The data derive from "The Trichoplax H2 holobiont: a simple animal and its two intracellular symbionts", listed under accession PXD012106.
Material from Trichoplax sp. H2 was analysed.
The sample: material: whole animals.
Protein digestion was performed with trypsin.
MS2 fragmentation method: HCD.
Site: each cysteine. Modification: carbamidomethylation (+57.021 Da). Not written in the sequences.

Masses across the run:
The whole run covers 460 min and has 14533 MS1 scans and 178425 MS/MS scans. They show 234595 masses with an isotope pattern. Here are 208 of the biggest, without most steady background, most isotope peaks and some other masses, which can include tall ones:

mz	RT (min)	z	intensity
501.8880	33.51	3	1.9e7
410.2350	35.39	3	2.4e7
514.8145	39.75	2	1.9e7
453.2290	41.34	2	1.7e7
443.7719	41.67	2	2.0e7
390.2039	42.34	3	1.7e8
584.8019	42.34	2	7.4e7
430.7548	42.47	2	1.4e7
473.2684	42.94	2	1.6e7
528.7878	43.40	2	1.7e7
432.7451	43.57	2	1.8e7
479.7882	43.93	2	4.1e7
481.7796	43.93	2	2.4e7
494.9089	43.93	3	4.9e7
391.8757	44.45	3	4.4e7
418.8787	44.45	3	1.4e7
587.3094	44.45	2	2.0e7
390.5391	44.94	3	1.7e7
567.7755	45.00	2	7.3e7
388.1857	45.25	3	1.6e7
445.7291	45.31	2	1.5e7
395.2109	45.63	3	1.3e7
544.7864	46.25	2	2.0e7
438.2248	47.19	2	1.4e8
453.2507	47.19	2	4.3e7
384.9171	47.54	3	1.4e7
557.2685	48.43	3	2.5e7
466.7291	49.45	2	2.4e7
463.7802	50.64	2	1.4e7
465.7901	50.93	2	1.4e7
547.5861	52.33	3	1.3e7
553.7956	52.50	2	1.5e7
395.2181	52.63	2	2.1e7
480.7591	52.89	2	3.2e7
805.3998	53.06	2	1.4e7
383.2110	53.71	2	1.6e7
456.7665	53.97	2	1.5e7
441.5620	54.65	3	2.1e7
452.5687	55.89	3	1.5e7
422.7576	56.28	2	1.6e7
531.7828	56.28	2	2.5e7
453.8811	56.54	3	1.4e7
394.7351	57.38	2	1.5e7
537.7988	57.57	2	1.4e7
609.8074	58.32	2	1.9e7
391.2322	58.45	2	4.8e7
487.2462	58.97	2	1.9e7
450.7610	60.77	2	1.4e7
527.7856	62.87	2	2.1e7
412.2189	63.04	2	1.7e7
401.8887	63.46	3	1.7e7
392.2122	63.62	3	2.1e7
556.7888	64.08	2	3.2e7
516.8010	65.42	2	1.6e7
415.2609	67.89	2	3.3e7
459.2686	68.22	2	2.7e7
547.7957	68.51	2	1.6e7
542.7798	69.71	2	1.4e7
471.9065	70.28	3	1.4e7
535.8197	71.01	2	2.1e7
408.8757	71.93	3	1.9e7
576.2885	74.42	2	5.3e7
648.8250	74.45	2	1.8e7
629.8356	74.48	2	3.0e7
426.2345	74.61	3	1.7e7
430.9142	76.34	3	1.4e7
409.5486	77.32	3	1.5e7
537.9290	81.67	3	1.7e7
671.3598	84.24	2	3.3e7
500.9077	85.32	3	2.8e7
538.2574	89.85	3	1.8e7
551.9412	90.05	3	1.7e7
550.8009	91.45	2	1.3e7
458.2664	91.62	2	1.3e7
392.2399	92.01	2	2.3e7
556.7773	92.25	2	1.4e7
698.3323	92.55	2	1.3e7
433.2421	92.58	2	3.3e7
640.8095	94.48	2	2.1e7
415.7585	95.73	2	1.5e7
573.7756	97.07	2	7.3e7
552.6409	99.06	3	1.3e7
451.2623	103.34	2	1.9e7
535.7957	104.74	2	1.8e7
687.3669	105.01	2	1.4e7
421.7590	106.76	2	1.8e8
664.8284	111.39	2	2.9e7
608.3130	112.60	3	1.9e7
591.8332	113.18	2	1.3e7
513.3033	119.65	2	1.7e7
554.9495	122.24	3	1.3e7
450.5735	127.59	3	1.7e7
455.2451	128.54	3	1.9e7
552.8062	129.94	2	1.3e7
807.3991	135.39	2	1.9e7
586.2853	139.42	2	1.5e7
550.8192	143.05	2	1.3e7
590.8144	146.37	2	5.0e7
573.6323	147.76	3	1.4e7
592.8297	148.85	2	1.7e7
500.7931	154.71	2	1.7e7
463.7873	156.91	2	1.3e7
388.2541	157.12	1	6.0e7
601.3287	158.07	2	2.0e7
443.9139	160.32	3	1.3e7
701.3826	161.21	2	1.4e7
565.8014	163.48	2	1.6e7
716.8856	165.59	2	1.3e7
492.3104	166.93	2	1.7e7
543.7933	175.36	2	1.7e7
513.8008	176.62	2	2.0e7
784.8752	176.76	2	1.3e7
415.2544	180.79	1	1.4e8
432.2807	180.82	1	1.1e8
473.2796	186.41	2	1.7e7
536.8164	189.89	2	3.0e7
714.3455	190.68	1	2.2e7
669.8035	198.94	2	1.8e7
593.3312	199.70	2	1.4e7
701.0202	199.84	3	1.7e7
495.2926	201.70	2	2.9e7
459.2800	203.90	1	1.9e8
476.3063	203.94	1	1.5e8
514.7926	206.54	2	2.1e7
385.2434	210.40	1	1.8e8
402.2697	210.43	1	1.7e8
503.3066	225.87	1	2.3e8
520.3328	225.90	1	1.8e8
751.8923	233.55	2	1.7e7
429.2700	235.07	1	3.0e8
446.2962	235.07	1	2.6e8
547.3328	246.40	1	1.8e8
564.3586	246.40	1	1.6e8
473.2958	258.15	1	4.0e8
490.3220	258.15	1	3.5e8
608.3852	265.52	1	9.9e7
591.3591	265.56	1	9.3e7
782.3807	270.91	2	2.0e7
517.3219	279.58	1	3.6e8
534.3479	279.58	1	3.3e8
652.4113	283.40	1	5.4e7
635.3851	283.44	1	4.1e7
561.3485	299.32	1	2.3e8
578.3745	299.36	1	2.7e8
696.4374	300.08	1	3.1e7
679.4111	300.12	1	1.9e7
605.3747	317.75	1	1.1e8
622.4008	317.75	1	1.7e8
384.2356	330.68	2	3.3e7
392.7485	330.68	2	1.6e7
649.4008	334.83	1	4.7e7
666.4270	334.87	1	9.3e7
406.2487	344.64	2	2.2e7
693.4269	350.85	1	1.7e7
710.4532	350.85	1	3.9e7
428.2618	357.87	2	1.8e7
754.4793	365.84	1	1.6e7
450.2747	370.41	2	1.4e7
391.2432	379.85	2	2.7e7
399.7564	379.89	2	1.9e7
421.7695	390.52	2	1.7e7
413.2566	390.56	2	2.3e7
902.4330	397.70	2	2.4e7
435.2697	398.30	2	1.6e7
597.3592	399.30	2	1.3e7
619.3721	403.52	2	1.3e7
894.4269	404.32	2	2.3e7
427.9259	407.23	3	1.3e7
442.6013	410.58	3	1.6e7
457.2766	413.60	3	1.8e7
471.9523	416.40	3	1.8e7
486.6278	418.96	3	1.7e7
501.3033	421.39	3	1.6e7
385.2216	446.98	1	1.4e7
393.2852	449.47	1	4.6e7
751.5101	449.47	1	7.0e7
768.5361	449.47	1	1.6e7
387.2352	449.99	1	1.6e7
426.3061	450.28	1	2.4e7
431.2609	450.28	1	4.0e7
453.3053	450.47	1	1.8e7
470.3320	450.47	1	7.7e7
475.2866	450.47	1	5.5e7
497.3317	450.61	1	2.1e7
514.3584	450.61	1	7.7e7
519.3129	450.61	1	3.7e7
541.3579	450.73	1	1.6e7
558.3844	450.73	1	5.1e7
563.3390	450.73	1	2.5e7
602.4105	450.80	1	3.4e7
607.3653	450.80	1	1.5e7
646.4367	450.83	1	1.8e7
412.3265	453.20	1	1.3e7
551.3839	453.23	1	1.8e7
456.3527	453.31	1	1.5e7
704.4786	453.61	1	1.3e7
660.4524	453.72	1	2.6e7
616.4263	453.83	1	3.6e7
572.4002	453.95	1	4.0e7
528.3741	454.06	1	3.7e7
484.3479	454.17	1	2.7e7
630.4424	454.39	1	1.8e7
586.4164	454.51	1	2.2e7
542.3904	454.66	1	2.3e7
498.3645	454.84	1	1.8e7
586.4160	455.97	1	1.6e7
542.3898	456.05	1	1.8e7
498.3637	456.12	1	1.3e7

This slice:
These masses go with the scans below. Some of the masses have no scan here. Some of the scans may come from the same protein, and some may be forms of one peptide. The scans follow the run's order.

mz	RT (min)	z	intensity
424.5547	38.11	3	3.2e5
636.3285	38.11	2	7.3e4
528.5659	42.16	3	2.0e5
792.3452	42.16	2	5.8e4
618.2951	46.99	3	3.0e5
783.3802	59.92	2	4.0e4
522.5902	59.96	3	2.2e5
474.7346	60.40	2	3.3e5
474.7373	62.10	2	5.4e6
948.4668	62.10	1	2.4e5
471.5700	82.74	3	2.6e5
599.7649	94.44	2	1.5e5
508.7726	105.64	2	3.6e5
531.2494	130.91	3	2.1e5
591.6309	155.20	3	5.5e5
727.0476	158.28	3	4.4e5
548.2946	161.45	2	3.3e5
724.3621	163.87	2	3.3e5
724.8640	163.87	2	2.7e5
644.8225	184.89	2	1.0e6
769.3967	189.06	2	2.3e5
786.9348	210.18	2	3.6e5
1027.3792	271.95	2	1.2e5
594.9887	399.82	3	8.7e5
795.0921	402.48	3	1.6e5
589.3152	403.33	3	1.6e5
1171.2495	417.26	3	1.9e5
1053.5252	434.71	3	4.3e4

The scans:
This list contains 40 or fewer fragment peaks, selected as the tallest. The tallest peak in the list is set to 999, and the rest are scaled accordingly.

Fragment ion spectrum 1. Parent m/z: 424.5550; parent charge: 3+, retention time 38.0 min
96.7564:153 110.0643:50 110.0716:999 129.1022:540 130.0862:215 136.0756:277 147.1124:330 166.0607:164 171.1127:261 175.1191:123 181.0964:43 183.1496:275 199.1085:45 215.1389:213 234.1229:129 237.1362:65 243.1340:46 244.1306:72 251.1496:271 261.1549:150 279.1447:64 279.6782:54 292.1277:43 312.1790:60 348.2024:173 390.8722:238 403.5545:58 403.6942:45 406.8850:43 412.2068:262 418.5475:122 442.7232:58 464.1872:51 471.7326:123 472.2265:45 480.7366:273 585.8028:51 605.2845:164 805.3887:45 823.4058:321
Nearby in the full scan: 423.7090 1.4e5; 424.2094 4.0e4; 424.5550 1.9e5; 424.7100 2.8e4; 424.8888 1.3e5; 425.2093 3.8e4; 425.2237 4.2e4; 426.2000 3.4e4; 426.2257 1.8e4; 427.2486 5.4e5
Assigned peaks: immonium H = 110.0716 | y1-H2O = 129.1022 | y1-NH3 = 130.0862 | y1 = 147.1124 | a2 = 171.1127 | b2-H2O = 181.0964 | b2 = 199.1085 | internal HV = 237.1362 | y2-NH3 = 244.1306 | internal IH = 251.1496 | y2 = 261.1549 | internal PIH = 348.2024 | y10(3+) = 390.8722 | y7-NH3(2+) = 403.6942 | y7(2+) = 412.2068 | precursor-H2O(3+) = 418.5475 | internal HPND = 464.1872 | y8-H2O(2+) = 471.7326 | y8-NH3(2+) = 472.2265 | y8(2+) = 480.7366 | y10(2+) = 585.8028 | y7-H2O = 805.3887 | y7 = 823.4058
Call: TPIHPNDHVNK (confident, 99%)
Source protein: fumarate hydratase (TRIADDRAFT_61292, B3SAK5, Trichoplax adhaerens)

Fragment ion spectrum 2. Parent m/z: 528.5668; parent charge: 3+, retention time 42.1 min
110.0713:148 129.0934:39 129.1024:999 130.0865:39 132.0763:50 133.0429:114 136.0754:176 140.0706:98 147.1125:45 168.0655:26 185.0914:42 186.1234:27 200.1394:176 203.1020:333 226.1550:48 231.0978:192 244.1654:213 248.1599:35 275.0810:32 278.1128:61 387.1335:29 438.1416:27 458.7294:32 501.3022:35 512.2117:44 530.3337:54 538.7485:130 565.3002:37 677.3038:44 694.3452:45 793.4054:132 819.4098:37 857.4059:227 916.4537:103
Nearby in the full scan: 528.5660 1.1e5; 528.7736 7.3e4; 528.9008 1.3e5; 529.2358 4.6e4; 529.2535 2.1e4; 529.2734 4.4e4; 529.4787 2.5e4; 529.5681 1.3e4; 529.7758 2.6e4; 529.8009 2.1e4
Assigned peaks: y1-H2O = 129.1024 | y1-NH3 = 130.0865 | immonium C(cam) = 133.0429 | immonium Y = 136.0754 | y1 = 147.1125 | a2 = 203.1020 | y2-H2O = 226.1550 | b2 = 231.0978 | y2 = 244.1654 | internal PCE = 387.1335 | internal YNC = 438.1416 | y8(2+) = 458.7294 | y5 = 530.3337 | y9(2+) = 538.7485 | y11(2+) = 677.3038 | y7 = 819.4098 | y8 = 916.4537
Call: TEYNCPCETGKPK (confident, 99%)
Source protein: Elongation factor G, mitochondrial (TRIADDRAFT_50837, B3S7N0, Trichoplax adhaerens)

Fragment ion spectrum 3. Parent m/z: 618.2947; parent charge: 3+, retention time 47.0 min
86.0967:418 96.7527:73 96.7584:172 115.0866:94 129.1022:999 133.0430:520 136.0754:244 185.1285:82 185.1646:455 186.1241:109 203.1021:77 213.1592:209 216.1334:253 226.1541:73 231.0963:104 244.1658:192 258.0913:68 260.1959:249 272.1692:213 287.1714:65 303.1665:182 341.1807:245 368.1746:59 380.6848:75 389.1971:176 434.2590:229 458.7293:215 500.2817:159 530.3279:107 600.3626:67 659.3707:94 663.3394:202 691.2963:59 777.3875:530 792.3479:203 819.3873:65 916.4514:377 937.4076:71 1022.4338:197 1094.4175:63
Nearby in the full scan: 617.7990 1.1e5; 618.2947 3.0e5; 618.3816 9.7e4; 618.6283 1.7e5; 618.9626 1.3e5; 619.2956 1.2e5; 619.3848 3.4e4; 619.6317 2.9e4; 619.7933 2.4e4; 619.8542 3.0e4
Compared with scan 2, this peptide measures about 269.18 Da heavier. The peaks in common include that scan's y2, y5, y8 and y8(2+). Moved by the same mass: scan 2's b2 to 500.2817 (b4 here).
Assigned peaks: immonium L/I = 86.0967 | y1-H2O = 129.1022 | immonium C(cam) = 133.0430 | immonium Y = 136.0754 | b3(2+) = 186.1241 | internal TE-CO = 203.1021 | y2-H2O = 226.1541 | internal TE = 231.0963 | y2 = 244.1658 | internal CP = 258.0913 | internal TGK = 287.1714 | b6-NH3(2+) = 380.6848 | b6(2+) = 389.1971 | y8(2+) = 458.7293 | b4 = 500.2817 | y5 = 530.3279 | y6 = 659.3707 | b5 = 663.3394 | b6 = 777.3875 | y13(2+) = 792.3479 | y8 = 916.4514 | b7 = 937.4076
Call: IRTEYNCPCETGKPK (confident, 99%)
Source protein: Elongation factor G, mitochondrial (TRIADDRAFT_50837, B3S7N0, Trichoplax adhaerens)

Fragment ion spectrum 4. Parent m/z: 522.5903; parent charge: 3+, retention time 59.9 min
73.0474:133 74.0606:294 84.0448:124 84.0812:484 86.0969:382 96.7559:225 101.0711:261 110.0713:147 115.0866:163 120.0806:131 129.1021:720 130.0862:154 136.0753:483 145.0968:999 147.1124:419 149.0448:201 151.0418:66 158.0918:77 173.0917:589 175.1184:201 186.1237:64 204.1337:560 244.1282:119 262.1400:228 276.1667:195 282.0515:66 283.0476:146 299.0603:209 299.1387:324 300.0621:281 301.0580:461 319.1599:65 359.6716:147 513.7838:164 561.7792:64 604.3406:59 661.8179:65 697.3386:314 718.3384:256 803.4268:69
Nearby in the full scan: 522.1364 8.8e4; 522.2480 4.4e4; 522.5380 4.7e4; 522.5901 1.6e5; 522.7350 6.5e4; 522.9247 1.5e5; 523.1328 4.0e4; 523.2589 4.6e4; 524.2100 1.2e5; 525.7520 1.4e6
Assigned peaks: y1(2+) = 74.0606 | immonium E-H2O = 84.0448 | immonium K-NH3 = 84.0812 | immonium L/I = 86.0969 | y1-H2O = 129.1021 | y1-NH3 = 130.0862 | immonium Y = 136.0753 | a2 = 145.0968 | y1 = 147.1124 | b2 = 173.0917 | y2-H2O = 186.1237 | y2 = 204.1337 | b3 = 244.1282 | y3 = 319.1599 | y10(2+) = 561.7792 | y12(2+) = 661.8179 | y13(2+) = 697.3386
Call: TAAAEANREYGLDGK (probable, 90%)
Source protein: fumarate hydratase (TRIADDRAFT_61292, B3SAK5, Trichoplax adhaerens)

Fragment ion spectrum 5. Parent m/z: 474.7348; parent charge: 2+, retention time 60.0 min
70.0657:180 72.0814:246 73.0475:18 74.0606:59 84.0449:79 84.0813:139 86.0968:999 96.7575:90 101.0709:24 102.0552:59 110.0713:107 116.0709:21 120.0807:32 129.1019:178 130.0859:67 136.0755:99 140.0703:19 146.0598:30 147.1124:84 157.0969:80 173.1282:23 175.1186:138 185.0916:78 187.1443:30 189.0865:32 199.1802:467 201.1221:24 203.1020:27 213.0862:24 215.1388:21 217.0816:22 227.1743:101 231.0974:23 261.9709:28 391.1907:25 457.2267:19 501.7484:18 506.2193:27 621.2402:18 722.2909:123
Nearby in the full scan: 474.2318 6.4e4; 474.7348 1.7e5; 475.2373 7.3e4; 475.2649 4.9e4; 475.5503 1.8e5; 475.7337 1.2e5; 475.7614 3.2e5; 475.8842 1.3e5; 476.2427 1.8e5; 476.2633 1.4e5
Assigned peaks: immonium T = 74.0606 | immonium L/I = 86.0968 | y1 = 175.1186 | internal IT-CO = 187.1443 | internal TD-CO = 189.0865 | a2 = 199.1802 | internal IT = 215.1388 | internal TD = 217.0816 | b2 = 227.1743 | y3 = 391.1907 | y4 = 506.2193 | y5 = 621.2402 | y6 = 722.2909
Call: LITDDTDR (confident, 99%)
Source protein: Uncharacterized protein (TRIADDRAFT_56747, B3RWH1, Trichoplax adhaerens)

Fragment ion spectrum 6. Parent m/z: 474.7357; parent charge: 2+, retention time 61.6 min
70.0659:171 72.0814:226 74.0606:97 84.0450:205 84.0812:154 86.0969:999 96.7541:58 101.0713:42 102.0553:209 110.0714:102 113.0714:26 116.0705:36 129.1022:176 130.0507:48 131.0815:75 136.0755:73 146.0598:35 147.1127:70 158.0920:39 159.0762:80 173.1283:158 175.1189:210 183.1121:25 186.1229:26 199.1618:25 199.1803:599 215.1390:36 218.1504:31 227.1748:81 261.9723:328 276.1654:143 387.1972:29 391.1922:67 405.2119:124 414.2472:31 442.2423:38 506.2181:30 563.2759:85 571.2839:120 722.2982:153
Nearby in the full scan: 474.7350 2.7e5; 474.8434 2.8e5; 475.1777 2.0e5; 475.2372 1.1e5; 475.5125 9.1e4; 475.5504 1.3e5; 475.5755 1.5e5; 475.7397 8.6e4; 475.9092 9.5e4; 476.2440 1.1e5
Same precursor as scan 5, but 2 min later. The peaks in common include scan 5's b2, y1, y3, y4 and y6.
Assigned peaks: immonium T = 74.0606 | immonium L/I = 86.0969 | y1-NH3 = 158.0920 | y1 = 175.1189 | a2 = 199.1803 | internal IT = 215.1390 | b2 = 227.1748 | y3 = 391.1922 | y4 = 506.2181 | y6 = 722.2982
Call: LITDDTDR (probable, 95%)
Source protein: Uncharacterized protein (TRIADDRAFT_56747, B3RWH1, Trichoplax adhaerens)

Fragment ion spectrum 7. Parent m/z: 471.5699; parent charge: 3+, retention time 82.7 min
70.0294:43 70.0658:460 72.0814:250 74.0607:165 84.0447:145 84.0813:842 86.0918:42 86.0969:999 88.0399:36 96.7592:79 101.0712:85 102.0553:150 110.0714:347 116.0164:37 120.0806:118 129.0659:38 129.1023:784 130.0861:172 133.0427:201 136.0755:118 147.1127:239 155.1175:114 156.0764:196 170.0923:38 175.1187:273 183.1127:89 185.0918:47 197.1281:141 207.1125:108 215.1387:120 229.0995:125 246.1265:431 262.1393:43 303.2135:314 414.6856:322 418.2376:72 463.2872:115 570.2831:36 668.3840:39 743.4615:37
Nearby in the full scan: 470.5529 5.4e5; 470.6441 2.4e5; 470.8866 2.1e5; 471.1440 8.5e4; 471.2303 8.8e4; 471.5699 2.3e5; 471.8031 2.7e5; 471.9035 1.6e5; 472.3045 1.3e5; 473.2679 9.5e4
Assigned peaks: immonium E-H2O = 84.0447 | immonium K-NH3 = 84.0813 | immonium L/I = 86.0969 | immonium D = 88.0399 | immonium E = 102.0553 | immonium H = 110.0714 | a1 = 133.0427 | y1 = 175.1187 | a2 = 246.1265 | y2 = 303.2135 | y3 = 418.2376 | y5 = 668.3840
Call: CLEDNLHIDKR (confident, 98%)
Source protein: Amino acid transporter (TRIADDRAFT_11741, B3S4X4, Trichoplax adhaerens)

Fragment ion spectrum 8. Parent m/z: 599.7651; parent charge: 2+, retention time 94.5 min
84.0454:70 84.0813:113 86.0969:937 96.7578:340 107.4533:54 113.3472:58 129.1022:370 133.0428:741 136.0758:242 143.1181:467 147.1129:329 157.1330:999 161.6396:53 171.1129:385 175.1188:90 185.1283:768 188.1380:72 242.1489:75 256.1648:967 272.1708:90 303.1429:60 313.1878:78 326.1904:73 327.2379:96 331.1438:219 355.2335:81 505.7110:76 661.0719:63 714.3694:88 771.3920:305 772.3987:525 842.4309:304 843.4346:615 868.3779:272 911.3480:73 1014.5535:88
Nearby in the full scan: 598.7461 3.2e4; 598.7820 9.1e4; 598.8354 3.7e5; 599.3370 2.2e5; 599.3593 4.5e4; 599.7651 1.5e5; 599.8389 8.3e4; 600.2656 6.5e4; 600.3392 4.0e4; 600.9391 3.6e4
Assigned peaks: immonium E-H2O = 84.0454 | immonium K-NH3 = 84.0813 | immonium L/I = 86.0969 | y1-H2O = 129.1022 | immonium C(cam) = 133.0428 | immonium Y = 136.0758 | a2 = 143.1181 | y1 = 147.1129 | b2 = 171.1129 | a3 = 303.1429 | b3 = 331.1438 | y9-H2O(2+) = 505.7110 | y8 = 868.3779
Call: LGCPEMGGYSK (probable, 90%)
Source protein: 3-phosphoinositide-dependent protein kinase 1 (TRIADDRAFT_31577, B3S9G1, Trichoplax adhaerens)

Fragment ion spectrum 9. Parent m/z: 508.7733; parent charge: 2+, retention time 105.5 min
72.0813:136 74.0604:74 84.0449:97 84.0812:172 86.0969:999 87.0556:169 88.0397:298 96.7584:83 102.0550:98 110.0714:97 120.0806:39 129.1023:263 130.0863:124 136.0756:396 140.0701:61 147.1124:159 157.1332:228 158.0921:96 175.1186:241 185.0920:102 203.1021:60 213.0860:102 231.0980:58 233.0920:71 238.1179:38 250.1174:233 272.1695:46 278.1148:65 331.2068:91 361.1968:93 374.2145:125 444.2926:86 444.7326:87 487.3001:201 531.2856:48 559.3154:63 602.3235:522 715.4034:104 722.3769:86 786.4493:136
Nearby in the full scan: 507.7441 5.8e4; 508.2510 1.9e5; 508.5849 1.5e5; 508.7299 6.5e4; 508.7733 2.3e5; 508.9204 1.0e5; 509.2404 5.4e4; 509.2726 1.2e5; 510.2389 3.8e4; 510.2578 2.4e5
Assigned peaks: immonium T = 74.0604 | immonium E-H2O = 84.0449 | immonium L/I = 86.0969 | immonium D = 88.0397 | a1 = 102.0550 | y1-NH3 = 158.0921 | y1 = 175.1186 | a2 = 203.1021 | b2-H2O = 213.0860 | b2 = 231.0980 | y3 = 374.2145 | y4 = 487.3001 | y5 = 602.3235 | y6 = 715.4034 | y7 = 786.4493
Call: ETAIDLAQR (confident, 99%)
Source protein: Retinol dehydrogenase 13 (TRIADDRAFT_19714, B3RKN6, Trichoplax adhaerens)

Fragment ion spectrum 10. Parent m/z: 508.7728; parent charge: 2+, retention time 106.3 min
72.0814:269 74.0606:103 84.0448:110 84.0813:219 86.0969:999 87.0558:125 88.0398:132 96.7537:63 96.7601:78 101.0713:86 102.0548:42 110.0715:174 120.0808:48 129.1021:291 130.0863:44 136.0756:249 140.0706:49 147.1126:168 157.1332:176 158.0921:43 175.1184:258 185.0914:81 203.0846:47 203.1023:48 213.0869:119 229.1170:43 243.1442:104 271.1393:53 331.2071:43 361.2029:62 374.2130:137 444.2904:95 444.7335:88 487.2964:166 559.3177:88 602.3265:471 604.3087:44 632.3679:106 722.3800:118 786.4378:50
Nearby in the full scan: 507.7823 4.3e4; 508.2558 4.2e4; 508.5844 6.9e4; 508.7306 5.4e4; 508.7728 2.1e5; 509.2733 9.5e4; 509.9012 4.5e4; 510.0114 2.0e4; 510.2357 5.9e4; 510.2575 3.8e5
The same precursor as scan 9. The peaks in common include scan 9's y1, y3, y4, y5 and y7.
Assigned peaks: immonium T = 74.0606 | immonium E-H2O = 84.0448 | immonium L/I = 86.0969 | immonium D = 88.0398 | immonium Q = 101.0713 | a1 = 102.0548 | y1-NH3 = 158.0921 | y1 = 175.1184 | a2 = 203.1023 | b2-H2O = 213.0869 | internal ID = 229.1170 | y3 = 374.2130 | y4 = 487.2964 | y5 = 602.3265 | y7 = 786.4378
Call: ETAIDLAQR (confident, 99%)
Source protein: Retinol dehydrogenase 13 (TRIADDRAFT_19714, B3RKN6, Trichoplax adhaerens)

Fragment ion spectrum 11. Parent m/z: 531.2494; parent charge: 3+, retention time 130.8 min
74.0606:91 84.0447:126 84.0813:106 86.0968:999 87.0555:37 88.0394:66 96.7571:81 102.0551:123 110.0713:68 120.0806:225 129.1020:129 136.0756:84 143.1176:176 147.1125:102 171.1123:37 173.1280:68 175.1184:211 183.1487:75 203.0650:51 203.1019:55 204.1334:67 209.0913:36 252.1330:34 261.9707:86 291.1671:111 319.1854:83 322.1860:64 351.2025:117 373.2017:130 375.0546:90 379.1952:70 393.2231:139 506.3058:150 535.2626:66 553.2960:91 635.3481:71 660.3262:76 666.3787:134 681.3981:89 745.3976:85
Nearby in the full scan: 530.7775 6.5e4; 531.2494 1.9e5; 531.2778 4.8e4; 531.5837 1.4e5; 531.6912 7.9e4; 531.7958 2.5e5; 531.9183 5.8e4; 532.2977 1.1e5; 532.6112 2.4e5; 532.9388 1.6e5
Assigned peaks: immonium T = 74.0606 | immonium E-H2O = 84.0447 | immonium L/I = 86.0968 | a1 = 88.0394 | immonium E = 102.0551 | immonium H = 110.0713 | immonium F = 120.0806 | internal AV-CO = 143.1176 | internal AV = 171.1123 | y1 = 175.1184 | internal DS = 203.0650 | y2 = 322.1860 | y3 = 393.2231 | y4 = 506.3058 | y5 = 635.3481
Call: DGTSHAVDSSELAFR (probable, 90%)
Source protein: Elongation factor G, mitochondrial (TRIADDRAFT_50837, B3S7N0, Trichoplax adhaerens)

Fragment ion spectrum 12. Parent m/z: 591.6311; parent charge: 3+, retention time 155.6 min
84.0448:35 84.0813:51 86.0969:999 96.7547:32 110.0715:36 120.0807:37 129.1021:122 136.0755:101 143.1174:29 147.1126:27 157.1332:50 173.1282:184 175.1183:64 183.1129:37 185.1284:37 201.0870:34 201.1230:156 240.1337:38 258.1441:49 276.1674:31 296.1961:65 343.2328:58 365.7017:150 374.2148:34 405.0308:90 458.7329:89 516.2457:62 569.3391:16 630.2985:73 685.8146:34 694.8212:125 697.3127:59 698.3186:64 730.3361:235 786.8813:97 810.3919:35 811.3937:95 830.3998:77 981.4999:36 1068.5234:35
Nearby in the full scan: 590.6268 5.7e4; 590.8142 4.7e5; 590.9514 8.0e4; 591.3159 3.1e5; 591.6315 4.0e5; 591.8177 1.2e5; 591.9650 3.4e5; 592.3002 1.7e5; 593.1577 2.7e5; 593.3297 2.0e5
Assigned peaks: immonium E-H2O = 84.0448 | immonium L/I = 86.0969 | internal IA-CO = 157.1332 | a2 = 173.1282 | y1 = 175.1183 | b2-H2O = 183.1129 | internal IA = 185.1284 | internal AE = 201.0870 | b2 = 201.1230 | b3-H2O = 296.1961 | y6(2+) = 365.7017 | y3 = 374.2148 | y8(2+) = 458.7329 | y9(2+) = 516.2457 | y11(2+) = 630.2985 | y12-H2O(2+) = 685.8146 | y12(2+) = 694.8212 | y13(2+) = 730.3361 | y14(2+) = 786.8813 | y15(2+) = 830.3998
Call: LSIAELDDADAREQAR (confident, 99%)
Source protein: Amino acid transporter (TRIADDRAFT_11741, B3S4X4, Trichoplax adhaerens)

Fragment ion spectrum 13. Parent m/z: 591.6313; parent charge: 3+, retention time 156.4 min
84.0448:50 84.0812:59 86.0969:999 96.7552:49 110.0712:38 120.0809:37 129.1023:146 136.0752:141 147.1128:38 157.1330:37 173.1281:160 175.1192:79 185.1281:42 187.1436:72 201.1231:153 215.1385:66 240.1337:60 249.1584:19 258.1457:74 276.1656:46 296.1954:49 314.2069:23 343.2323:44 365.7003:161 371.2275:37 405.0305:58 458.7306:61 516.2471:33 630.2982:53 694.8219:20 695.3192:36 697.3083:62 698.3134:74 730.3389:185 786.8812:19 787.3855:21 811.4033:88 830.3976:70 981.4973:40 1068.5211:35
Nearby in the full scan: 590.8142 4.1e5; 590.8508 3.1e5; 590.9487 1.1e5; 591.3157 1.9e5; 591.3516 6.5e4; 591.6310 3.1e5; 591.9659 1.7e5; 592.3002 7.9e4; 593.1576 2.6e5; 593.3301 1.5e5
The same precursor as scan 12. The peaks in common include scan 12's y6(2+), y8(2+), y9(2+), y11(2+), y12(2+), y13(2+), y14(2+) and y15(2+).
Assigned peaks: immonium E-H2O = 84.0448 | immonium L/I = 86.0969 | internal IA-CO = 157.1330 | a2 = 173.1281 | y1 = 175.1192 | internal IA = 185.1281 | b2 = 201.1231 | b3-H2O = 296.1954 | b3 = 314.2069 | y6(2+) = 365.7003 | y8(2+) = 458.7306 | y9(2+) = 516.2471 | y11(2+) = 630.2982 | y12(2+) = 694.8219 | y13(2+) = 730.3389 | y14(2+) = 786.8812 | y14(2+) M+1 = 787.3855 | y15(2+) = 830.3976
Call: LSIAELDDADAREQAR (confident, 99%)
Source protein: Amino acid transporter (TRIADDRAFT_11741, B3S4X4, Trichoplax adhaerens)

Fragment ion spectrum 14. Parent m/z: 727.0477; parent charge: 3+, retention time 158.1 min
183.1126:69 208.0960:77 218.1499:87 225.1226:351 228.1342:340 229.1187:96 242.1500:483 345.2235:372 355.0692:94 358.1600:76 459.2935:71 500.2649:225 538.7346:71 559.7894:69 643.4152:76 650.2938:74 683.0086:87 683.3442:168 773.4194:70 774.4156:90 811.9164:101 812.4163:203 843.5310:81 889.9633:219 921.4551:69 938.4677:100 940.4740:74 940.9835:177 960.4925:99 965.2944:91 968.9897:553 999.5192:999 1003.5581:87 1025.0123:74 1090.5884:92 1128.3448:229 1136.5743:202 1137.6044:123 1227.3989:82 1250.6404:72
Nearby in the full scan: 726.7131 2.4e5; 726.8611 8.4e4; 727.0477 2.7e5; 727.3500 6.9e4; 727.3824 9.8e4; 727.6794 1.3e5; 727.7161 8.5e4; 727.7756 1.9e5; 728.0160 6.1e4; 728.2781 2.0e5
Assigned peaks: b2-NH3 = 225.1226 | internal GAV = 228.1342 | internal DL = 229.1187 | b2 = 242.1500 | y3 = 345.2235 | y10(2+) = 500.2649 | y11-H2O(2+) = 559.7894 | y7 = 774.4156 | y16(2+) = 811.9164 | y16(2+) M+1 = 812.4163 | y18(2+) = 889.9633 | y19(2+) = 940.4740 | y19(2+) M+1 = 940.9835 | y20-NH3(2+) = 960.4925 | y20(2+) = 968.9897 | y10 = 999.5192 | y11 = 1136.5743
Call: LQGTGVTANSLHPGAVNTDLGR selected as M+1 (probable, 90%)
Source protein: Retinol dehydrogenase 13 (TRIADDRAFT_19714, B3RKN6, Trichoplax adhaerens)

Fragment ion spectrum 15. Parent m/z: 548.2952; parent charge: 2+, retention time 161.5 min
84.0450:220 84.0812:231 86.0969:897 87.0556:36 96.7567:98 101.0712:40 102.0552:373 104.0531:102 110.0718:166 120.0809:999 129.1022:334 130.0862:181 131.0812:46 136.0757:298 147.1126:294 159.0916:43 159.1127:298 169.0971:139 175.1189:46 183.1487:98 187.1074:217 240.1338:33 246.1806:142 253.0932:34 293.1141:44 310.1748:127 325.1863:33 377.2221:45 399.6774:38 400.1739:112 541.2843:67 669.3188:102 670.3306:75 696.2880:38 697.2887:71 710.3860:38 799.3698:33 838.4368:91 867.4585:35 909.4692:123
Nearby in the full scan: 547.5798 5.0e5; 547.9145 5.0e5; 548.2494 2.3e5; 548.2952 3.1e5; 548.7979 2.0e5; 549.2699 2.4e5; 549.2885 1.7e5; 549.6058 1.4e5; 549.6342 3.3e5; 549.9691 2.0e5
Assigned peaks: immonium K-NH3 = 84.0812 | immonium L/I = 86.0969 | y1-H2O = 129.1022 | y1-NH3 = 130.0862 | immonium Y = 136.0757 | y1 = 147.1126 | immonium W = 159.0916 | a2 = 159.1127 | b2-H2O = 169.0971 | b2 = 187.1074 | b3-H2O = 240.1338 | y2 = 310.1748 | y5 = 710.3860 | y7 = 838.4368 | y8 = 909.4692
Call: VSAGAWTIYK (confident, 99%)
Source protein: Uncharacterized protein (TRIADDRAFT_56747, B3RWH1, Trichoplax adhaerens)

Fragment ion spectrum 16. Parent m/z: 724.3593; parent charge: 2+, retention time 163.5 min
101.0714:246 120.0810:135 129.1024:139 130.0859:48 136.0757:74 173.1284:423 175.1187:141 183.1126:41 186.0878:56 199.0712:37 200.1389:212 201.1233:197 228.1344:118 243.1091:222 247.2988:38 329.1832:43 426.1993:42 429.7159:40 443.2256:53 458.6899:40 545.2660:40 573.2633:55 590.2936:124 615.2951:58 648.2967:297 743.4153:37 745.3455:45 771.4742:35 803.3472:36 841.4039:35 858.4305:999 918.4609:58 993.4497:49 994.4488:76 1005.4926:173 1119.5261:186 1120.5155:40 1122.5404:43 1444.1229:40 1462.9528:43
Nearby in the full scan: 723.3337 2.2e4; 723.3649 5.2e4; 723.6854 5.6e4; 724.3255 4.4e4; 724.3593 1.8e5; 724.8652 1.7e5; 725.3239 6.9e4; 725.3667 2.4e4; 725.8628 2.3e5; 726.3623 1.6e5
Assigned peaks: immonium Q = 101.0714 | immonium F = 120.0810 | a2 = 173.1284 | y1 = 175.1187 | b2-H2O = 183.1126 | b2 = 201.1233 | internal IGG = 228.1344 | internal QN = 243.1091 | b3 = 329.1832 | b4-NH3 = 426.1993 | y8(2+) = 429.7159 | b4 = 443.2256 | b5-NH3 = 573.2633 | b5 = 590.2936 | y11-H2O(2+) = 615.2951 | y6 = 648.2967 | y8-NH3 = 841.4039 | y8 = 858.4305 | y9 = 1005.4926 | y10 = 1119.5261
Call: SLQNFPIGGETER (confident, 99%)
Source protein: fumarate hydratase (TRIADDRAFT_61292, B3SAK5, Trichoplax adhaerens)

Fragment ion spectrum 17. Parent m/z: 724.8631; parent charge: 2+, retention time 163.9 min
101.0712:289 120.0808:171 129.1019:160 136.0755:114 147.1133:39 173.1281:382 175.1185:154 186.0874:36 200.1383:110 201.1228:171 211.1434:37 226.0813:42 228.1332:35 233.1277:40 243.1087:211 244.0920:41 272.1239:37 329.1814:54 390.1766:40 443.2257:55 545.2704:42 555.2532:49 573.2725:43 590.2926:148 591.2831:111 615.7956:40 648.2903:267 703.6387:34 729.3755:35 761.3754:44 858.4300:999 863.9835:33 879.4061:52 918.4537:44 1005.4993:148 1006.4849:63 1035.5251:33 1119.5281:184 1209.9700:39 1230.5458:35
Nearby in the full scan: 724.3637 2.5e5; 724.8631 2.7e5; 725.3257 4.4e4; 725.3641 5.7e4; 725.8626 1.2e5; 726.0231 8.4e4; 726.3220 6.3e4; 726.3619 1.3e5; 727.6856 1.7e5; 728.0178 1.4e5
Assigned peaks: immonium Q = 101.0712 | immonium F = 120.0808 | a2 = 173.1281 | y1 = 175.1185 | b2 = 201.1228 | internal PI = 211.1434 | internal GGE-H2O = 226.0813 | internal IGG = 228.1332 | internal QN = 243.1087 | internal GGE = 244.0920 | b3 = 329.1814 | internal QNF = 390.1766 | b4 = 443.2257 | b5 = 590.2926 | y11-NH3(2+) = 615.7956 | y6 = 648.2903 | y7 = 761.3754 | y8 = 858.4300 | y9 = 1005.4993
Call: SLQNFPIGGETER selected as M+1 (confident, 99%)
Source protein: fumarate hydratase (TRIADDRAFT_61292, B3SAK5, Trichoplax adhaerens)

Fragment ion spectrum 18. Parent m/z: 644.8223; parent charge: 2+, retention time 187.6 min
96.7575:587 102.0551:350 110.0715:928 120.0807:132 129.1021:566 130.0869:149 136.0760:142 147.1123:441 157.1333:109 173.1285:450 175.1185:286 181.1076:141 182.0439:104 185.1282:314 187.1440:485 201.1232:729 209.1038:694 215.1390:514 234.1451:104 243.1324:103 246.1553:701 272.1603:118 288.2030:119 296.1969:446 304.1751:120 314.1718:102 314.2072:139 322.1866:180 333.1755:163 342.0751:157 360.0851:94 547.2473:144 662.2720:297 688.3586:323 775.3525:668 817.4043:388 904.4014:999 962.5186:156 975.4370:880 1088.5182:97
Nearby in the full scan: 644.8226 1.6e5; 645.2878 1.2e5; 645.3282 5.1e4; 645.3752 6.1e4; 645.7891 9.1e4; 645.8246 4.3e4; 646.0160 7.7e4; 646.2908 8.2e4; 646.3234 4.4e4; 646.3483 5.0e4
Relative to scan 13, the neutral mass is about 484.24 Da lighter. Recurring here: scan 13's b2, b3 and y1.
Assigned peaks: immonium E = 102.0551 | internal IA-CO = 157.1333 | a2 = 173.1285 | y1 = 175.1185 | internal IA = 185.1282 | b2 = 201.1232 | internal EL-CO = 215.1390 | internal EL = 243.1324 | y2 = 246.1553 | internal SIA = 272.1603 | b3-H2O = 296.1969 | internal IAE = 314.1718 | b3 = 314.2072 | y5 = 547.2473 | y6 = 662.2720 | y7 = 775.3525 | y8 = 904.4014 | y9 = 975.4370 | y10 = 1088.5182
Call: LSIAELDDADAR (confident, 99%)
Source protein: Amino acid transporter (TRIADDRAFT_11741, B3S4X4, Trichoplax adhaerens)

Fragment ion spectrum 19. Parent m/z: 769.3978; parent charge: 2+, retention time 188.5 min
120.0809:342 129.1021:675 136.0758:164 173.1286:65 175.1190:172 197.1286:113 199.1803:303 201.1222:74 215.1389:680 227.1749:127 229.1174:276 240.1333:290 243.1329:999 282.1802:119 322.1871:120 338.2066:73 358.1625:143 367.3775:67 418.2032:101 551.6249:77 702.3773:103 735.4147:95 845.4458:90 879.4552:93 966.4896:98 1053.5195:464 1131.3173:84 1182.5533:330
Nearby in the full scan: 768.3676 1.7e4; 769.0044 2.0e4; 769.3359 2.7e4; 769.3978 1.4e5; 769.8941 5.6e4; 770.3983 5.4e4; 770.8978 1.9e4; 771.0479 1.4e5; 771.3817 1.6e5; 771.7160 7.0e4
Assigned peaks: immonium F = 120.0809 | y1 = 175.1190 | internal II-CO = 199.1803 | a2 = 215.1389 | internal II = 227.1749 | b2 = 243.1329 | y2 = 322.1871 | b3-H2O = 338.2066 | y6 = 735.4147 | y8 = 879.4552 | y9 = 966.4896 | y10 = 1053.5195 | y11 = 1182.5533
Call: EIIESSGSSNIVFR (confident, 99%)
Source protein: Retinol dehydrogenase 13 (TRIADDRAFT_19714, B3RKN6, Trichoplax adhaerens)

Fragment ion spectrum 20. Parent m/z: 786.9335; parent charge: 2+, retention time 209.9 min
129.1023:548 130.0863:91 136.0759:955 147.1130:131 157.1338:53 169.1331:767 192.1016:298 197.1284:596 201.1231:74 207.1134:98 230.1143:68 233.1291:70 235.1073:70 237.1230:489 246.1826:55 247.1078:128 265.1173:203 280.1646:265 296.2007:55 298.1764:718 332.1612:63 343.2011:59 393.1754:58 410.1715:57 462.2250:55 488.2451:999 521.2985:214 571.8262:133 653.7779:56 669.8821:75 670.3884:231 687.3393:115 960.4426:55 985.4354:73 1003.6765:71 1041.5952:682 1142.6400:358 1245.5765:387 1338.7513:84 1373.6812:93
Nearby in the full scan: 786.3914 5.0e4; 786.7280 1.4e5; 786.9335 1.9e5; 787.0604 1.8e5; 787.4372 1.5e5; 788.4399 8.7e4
Assigned peaks: y1-H2O = 129.1023 | y1-NH3 = 130.0863 | immonium Y = 136.0759 | y1 = 147.1130 | a2 = 207.1134 | b2 = 235.1073 | y2 = 246.1826 | internal PVT-H2O = 280.1646 | internal PVT = 298.1764 | b3 = 332.1612 | y9(2+) = 521.2985 | y10(2+) = 571.8262 | y12(2+) = 669.8821 | y9 = 1041.5952 | y10 = 1142.6400 | y12 = 1338.7513
Call: YAPVTPQLQDTLVK (probable, 90%)
Source protein: Elongation factor G, mitochondrial (TRIADDRAFT_50837, B3S7N0, Trichoplax adhaerens)

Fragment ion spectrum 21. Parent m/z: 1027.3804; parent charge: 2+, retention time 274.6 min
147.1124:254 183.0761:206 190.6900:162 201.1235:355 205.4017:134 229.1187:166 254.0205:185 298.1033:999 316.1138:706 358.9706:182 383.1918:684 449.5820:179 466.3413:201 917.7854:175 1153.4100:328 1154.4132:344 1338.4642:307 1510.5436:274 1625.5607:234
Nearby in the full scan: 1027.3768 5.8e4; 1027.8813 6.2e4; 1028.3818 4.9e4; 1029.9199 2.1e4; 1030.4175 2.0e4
Assigned peaks: none made
Call: not identified

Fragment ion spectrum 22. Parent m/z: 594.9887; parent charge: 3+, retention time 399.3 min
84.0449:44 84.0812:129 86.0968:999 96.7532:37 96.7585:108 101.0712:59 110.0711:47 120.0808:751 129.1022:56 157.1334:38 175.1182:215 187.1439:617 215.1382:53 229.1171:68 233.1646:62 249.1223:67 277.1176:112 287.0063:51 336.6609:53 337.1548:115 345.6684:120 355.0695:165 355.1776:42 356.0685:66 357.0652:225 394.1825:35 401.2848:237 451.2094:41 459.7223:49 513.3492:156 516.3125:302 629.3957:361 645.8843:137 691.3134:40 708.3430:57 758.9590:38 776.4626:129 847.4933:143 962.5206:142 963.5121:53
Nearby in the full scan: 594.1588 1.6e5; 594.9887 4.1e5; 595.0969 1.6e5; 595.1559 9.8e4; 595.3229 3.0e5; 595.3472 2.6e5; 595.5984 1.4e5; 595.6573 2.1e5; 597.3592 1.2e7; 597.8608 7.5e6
Assigned peaks: immonium Q-NH3 = 84.0449 | immonium L/I = 86.0968 | a1 = 101.0712 | immonium H = 110.0711 | immonium F = 120.0808 | y1 = 175.1182 | internal TL-CO = 187.1439 | internal TL = 215.1382 | internal LD = 229.1171 | b6-H2O(2+) = 345.6684 | b3 = 394.1825 | y3 = 401.2848 | b8-H2O(2+) = 459.7223 | y4 = 516.3125 | y5 = 629.3957 | b6-NH3 = 691.3134 | b6 = 708.3430 | y6 = 776.4626 | y7 = 847.4933 | y8 = 962.5206
Call: QQHVNTLDAFLDLIR (confident, 99%)
Source protein: Amino acid transporter (TRIADDRAFT_11741, B3S4X4, Trichoplax adhaerens)

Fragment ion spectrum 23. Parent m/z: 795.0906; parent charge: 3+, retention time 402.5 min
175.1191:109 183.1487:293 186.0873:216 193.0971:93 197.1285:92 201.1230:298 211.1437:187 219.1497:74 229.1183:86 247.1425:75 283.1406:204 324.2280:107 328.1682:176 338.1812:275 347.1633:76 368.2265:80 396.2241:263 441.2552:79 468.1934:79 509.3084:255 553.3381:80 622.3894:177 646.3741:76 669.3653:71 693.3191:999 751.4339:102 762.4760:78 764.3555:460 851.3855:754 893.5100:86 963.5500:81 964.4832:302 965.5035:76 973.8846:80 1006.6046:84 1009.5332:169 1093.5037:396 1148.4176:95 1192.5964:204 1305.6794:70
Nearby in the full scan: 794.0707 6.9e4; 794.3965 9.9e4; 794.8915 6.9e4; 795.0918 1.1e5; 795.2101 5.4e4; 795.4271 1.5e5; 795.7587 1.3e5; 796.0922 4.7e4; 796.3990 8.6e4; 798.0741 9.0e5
Assigned peaks: y1 = 175.1191 | internal PI-CO = 183.1487 | b2 = 186.0873 | internal PV = 197.1285 | internal IS = 201.1230 | internal PI = 211.1437 | internal VE = 229.1183 | b3 = 283.1406 | internal PII = 324.2280 | internal PVM = 328.1682 | y2 = 338.1812 | y5(2+) = 347.1633 | a4 = 368.2265 | b4 = 396.2241 | internal PVML = 441.2552 | b5 = 509.3084 | b6 = 622.3894 | internal PVMLVE = 669.3653 | y5 = 693.3191 | b7 = 751.4339 | y6 = 764.3555 | y7 = 851.3855 | y8 = 964.4832 | y9 = 1093.5037 | y10 = 1192.5964 | y11 = 1305.6794
Call: ANPIILEPVMLVEISAPEEYR (confident, 99%)
Source protein: Elongation factor G, mitochondrial (TRIADDRAFT_50837, B3S7N0, Trichoplax adhaerens)

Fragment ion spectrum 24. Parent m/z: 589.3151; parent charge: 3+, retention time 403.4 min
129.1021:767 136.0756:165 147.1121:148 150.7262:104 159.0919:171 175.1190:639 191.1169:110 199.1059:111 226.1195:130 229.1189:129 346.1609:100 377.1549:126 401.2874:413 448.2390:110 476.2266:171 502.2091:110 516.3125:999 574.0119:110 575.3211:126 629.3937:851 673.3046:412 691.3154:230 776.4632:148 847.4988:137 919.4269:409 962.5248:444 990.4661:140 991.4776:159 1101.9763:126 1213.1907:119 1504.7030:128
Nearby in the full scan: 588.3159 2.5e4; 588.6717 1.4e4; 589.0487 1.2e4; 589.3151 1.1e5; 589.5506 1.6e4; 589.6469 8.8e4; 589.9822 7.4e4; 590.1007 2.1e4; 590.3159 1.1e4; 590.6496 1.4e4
Relative to scan 22, this peptide measures about 17.02 Da lighter. Recurring here: scan 22's y1, y3, y4, y5, y6, y7 and y8. Shifted by that mass: that scan's b3 to 377.1549, b6 to 691.3154.
Assigned peaks: y1 = 175.1190 | internal LD = 229.1189 | b6(2+) = 346.1609 | b3 = 377.1549 | y3 = 401.2874 | b4 = 476.2266 | y4 = 516.3125 | y5 = 629.3937 | b6-H2O = 673.3046 | b6 = 691.3154 | y6 = 776.4632 | y7 = 847.4988 | b8 = 919.4269 | y8 = 962.5248 | b9 = 990.4661 | b9 M+1 = 991.4776
Call: [Gln->pyro-Glu]-QQHVNTLDAFLDLIR (confident, 99%)
Source protein: Amino acid transporter (TRIADDRAFT_11741, B3S4X4, Trichoplax adhaerens)

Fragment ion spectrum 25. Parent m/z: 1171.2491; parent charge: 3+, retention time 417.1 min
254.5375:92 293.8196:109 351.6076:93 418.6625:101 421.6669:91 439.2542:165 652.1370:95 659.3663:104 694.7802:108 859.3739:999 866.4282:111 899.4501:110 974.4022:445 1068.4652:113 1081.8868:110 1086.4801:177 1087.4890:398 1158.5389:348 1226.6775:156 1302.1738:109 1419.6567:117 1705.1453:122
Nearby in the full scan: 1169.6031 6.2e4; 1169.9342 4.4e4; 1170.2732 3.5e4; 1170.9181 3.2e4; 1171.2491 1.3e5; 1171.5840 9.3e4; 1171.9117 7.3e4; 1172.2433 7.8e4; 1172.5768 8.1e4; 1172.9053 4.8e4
Assigned peaks: internal PLLD = 439.2542 | y7 = 859.3739 | y8 = 974.4022 | y19(2+) = 1086.4801 | y9 = 1087.4890 | y10 = 1158.5389 | b12 = 1226.6775 | y12 = 1419.6567
Call: GVQPLLDGVLAYLPNPSEVENFALDPEDNEQK selected as M+1 (possible, 60%) or something unlisted (possible, 40%)
Source protein: Elongation factor G, mitochondrial (TRIADDRAFT_50837, B3S7N0, Trichoplax adhaerens), if the peptide is right

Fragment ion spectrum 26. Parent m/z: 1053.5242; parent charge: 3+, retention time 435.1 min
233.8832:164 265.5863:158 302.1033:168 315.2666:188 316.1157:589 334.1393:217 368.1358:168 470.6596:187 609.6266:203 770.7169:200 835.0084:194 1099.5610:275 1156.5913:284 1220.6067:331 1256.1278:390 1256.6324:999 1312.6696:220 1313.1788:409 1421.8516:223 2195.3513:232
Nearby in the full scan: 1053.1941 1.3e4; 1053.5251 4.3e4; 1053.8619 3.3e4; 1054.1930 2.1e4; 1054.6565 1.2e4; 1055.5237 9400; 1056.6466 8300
Assigned peaks: none made
Call: unknown

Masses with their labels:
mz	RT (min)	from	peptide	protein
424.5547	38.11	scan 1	TPIHPNDHVNK	fumarate hydratase (B3SAK5)
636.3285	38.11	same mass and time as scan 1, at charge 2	TPIHPNDHVNK	fumarate hydratase (B3SAK5)
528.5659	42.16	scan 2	TEYNCPCETGKPK	Elongation factor G, mitochondrial (B3S7N0)
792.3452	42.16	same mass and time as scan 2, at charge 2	TEYNCPCETGKPK	Elongation factor G, mitochondrial (B3S7N0)
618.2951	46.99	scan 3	IRTEYNCPCETGKPK	Elongation factor G, mitochondrial (B3S7N0)
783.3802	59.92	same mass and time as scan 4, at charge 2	TAAAEANREYGLDGK	fumarate hydratase (B3SAK5)
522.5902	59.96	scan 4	TAAAEANREYGLDGK	fumarate hydratase (B3SAK5)
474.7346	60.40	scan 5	LITDDTDR	Uncharacterized protein (B3RWH1)
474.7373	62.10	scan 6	LITDDTDR	Uncharacterized protein (B3RWH1)
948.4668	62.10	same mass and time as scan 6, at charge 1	LITDDTDR	Uncharacterized protein (B3RWH1)
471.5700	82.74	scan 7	CLEDNLHIDKR	Amino acid transporter (B3S4X4)
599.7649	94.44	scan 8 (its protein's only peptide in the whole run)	LGCPEMGGYSK	3-phosphoinositide-dependent protein kinase 1 (B3S9G1) (rests on one peptide)
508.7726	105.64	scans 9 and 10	ETAIDLAQR	Retinol dehydrogenase 13 (B3RKN6)
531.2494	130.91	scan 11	DGTSHAVDSSELAFR	Elongation factor G, mitochondrial (B3S7N0)
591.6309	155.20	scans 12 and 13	LSIAELDDADAREQAR	Amino acid transporter (B3S4X4)
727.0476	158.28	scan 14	LQGTGVTANSLHPGAVNTDLGR selected as M+1	Retinol dehydrogenase 13 (B3RKN6)
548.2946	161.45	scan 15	VSAGAWTIYK	Uncharacterized protein (B3RWH1)
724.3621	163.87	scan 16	SLQNFPIGGETER	fumarate hydratase (B3SAK5)
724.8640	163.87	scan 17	SLQNFPIGGETER selected as M+1	fumarate hydratase (B3SAK5)
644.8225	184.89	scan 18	LSIAELDDADAR	Amino acid transporter (B3S4X4)
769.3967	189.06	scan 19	EIIESSGSSNIVFR	Retinol dehydrogenase 13 (B3RKN6)
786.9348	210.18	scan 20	YAPVTPQLQDTLVK	Elongation factor G, mitochondrial (B3S7N0)
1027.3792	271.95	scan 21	no label	-
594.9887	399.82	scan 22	QQHVNTLDAFLDLIR	Amino acid transporter (B3S4X4)
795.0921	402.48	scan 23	ANPIILEPVMLVEISAPEEYR	Elongation factor G, mitochondrial (B3S7N0)
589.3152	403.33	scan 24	[Gln->pyro-Glu]-QQHVNTLDAFLDLIR	Amino acid transporter (B3S4X4)
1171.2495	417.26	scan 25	GVQPLLDGVLAYLPNPSEVENFALDPEDNEQK selected as M+1 (uncertain)	Elongation factor G, mitochondrial (B3S7N0), if the peptide is right
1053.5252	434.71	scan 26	no label	-

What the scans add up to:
- Scans 1, 4, 16 and 17: 3 peptides of fumarate hydratase (TRIADDRAFT_61292, B3SAK5, Trichoplax adhaerens). These scans cover residues 57-69, 83-97 and 155-165 of its 495 residues.
- Scans 2, 3, 11, 20 and 23: 5 peptides of Elongation factor G, mitochondrial (TRIADDRAFT_50837, B3S7N0, Trichoplax adhaerens). These scans cover residues 471-485, 576-590, 604-624 and 683-696 of its 708 residues. Scan 25 may belong here too.
- Scans 5, 6 and 15: 2 peptides of Uncharacterized protein (TRIADDRAFT_56747, B3RWH1, Trichoplax adhaerens). These scans cover residues 176-185 and 211-218 of its 254 residues.
- Scans 7, 12, 13, 18, 22 and 24: 4 peptides of Amino acid transporter (TRIADDRAFT_11741, B3S4X4, Trichoplax adhaerens). These scans cover residues 107-121, 334-344 and 456-471 of its 479 residues.
- Scans 9, 10, 14 and 19: 3 peptides of Retinol dehydrogenase 13 (TRIADDRAFT_19714, B3RKN6, Trichoplax adhaerens). These scans cover residues 53-61, 81-94 and 217-238 of its 322 residues.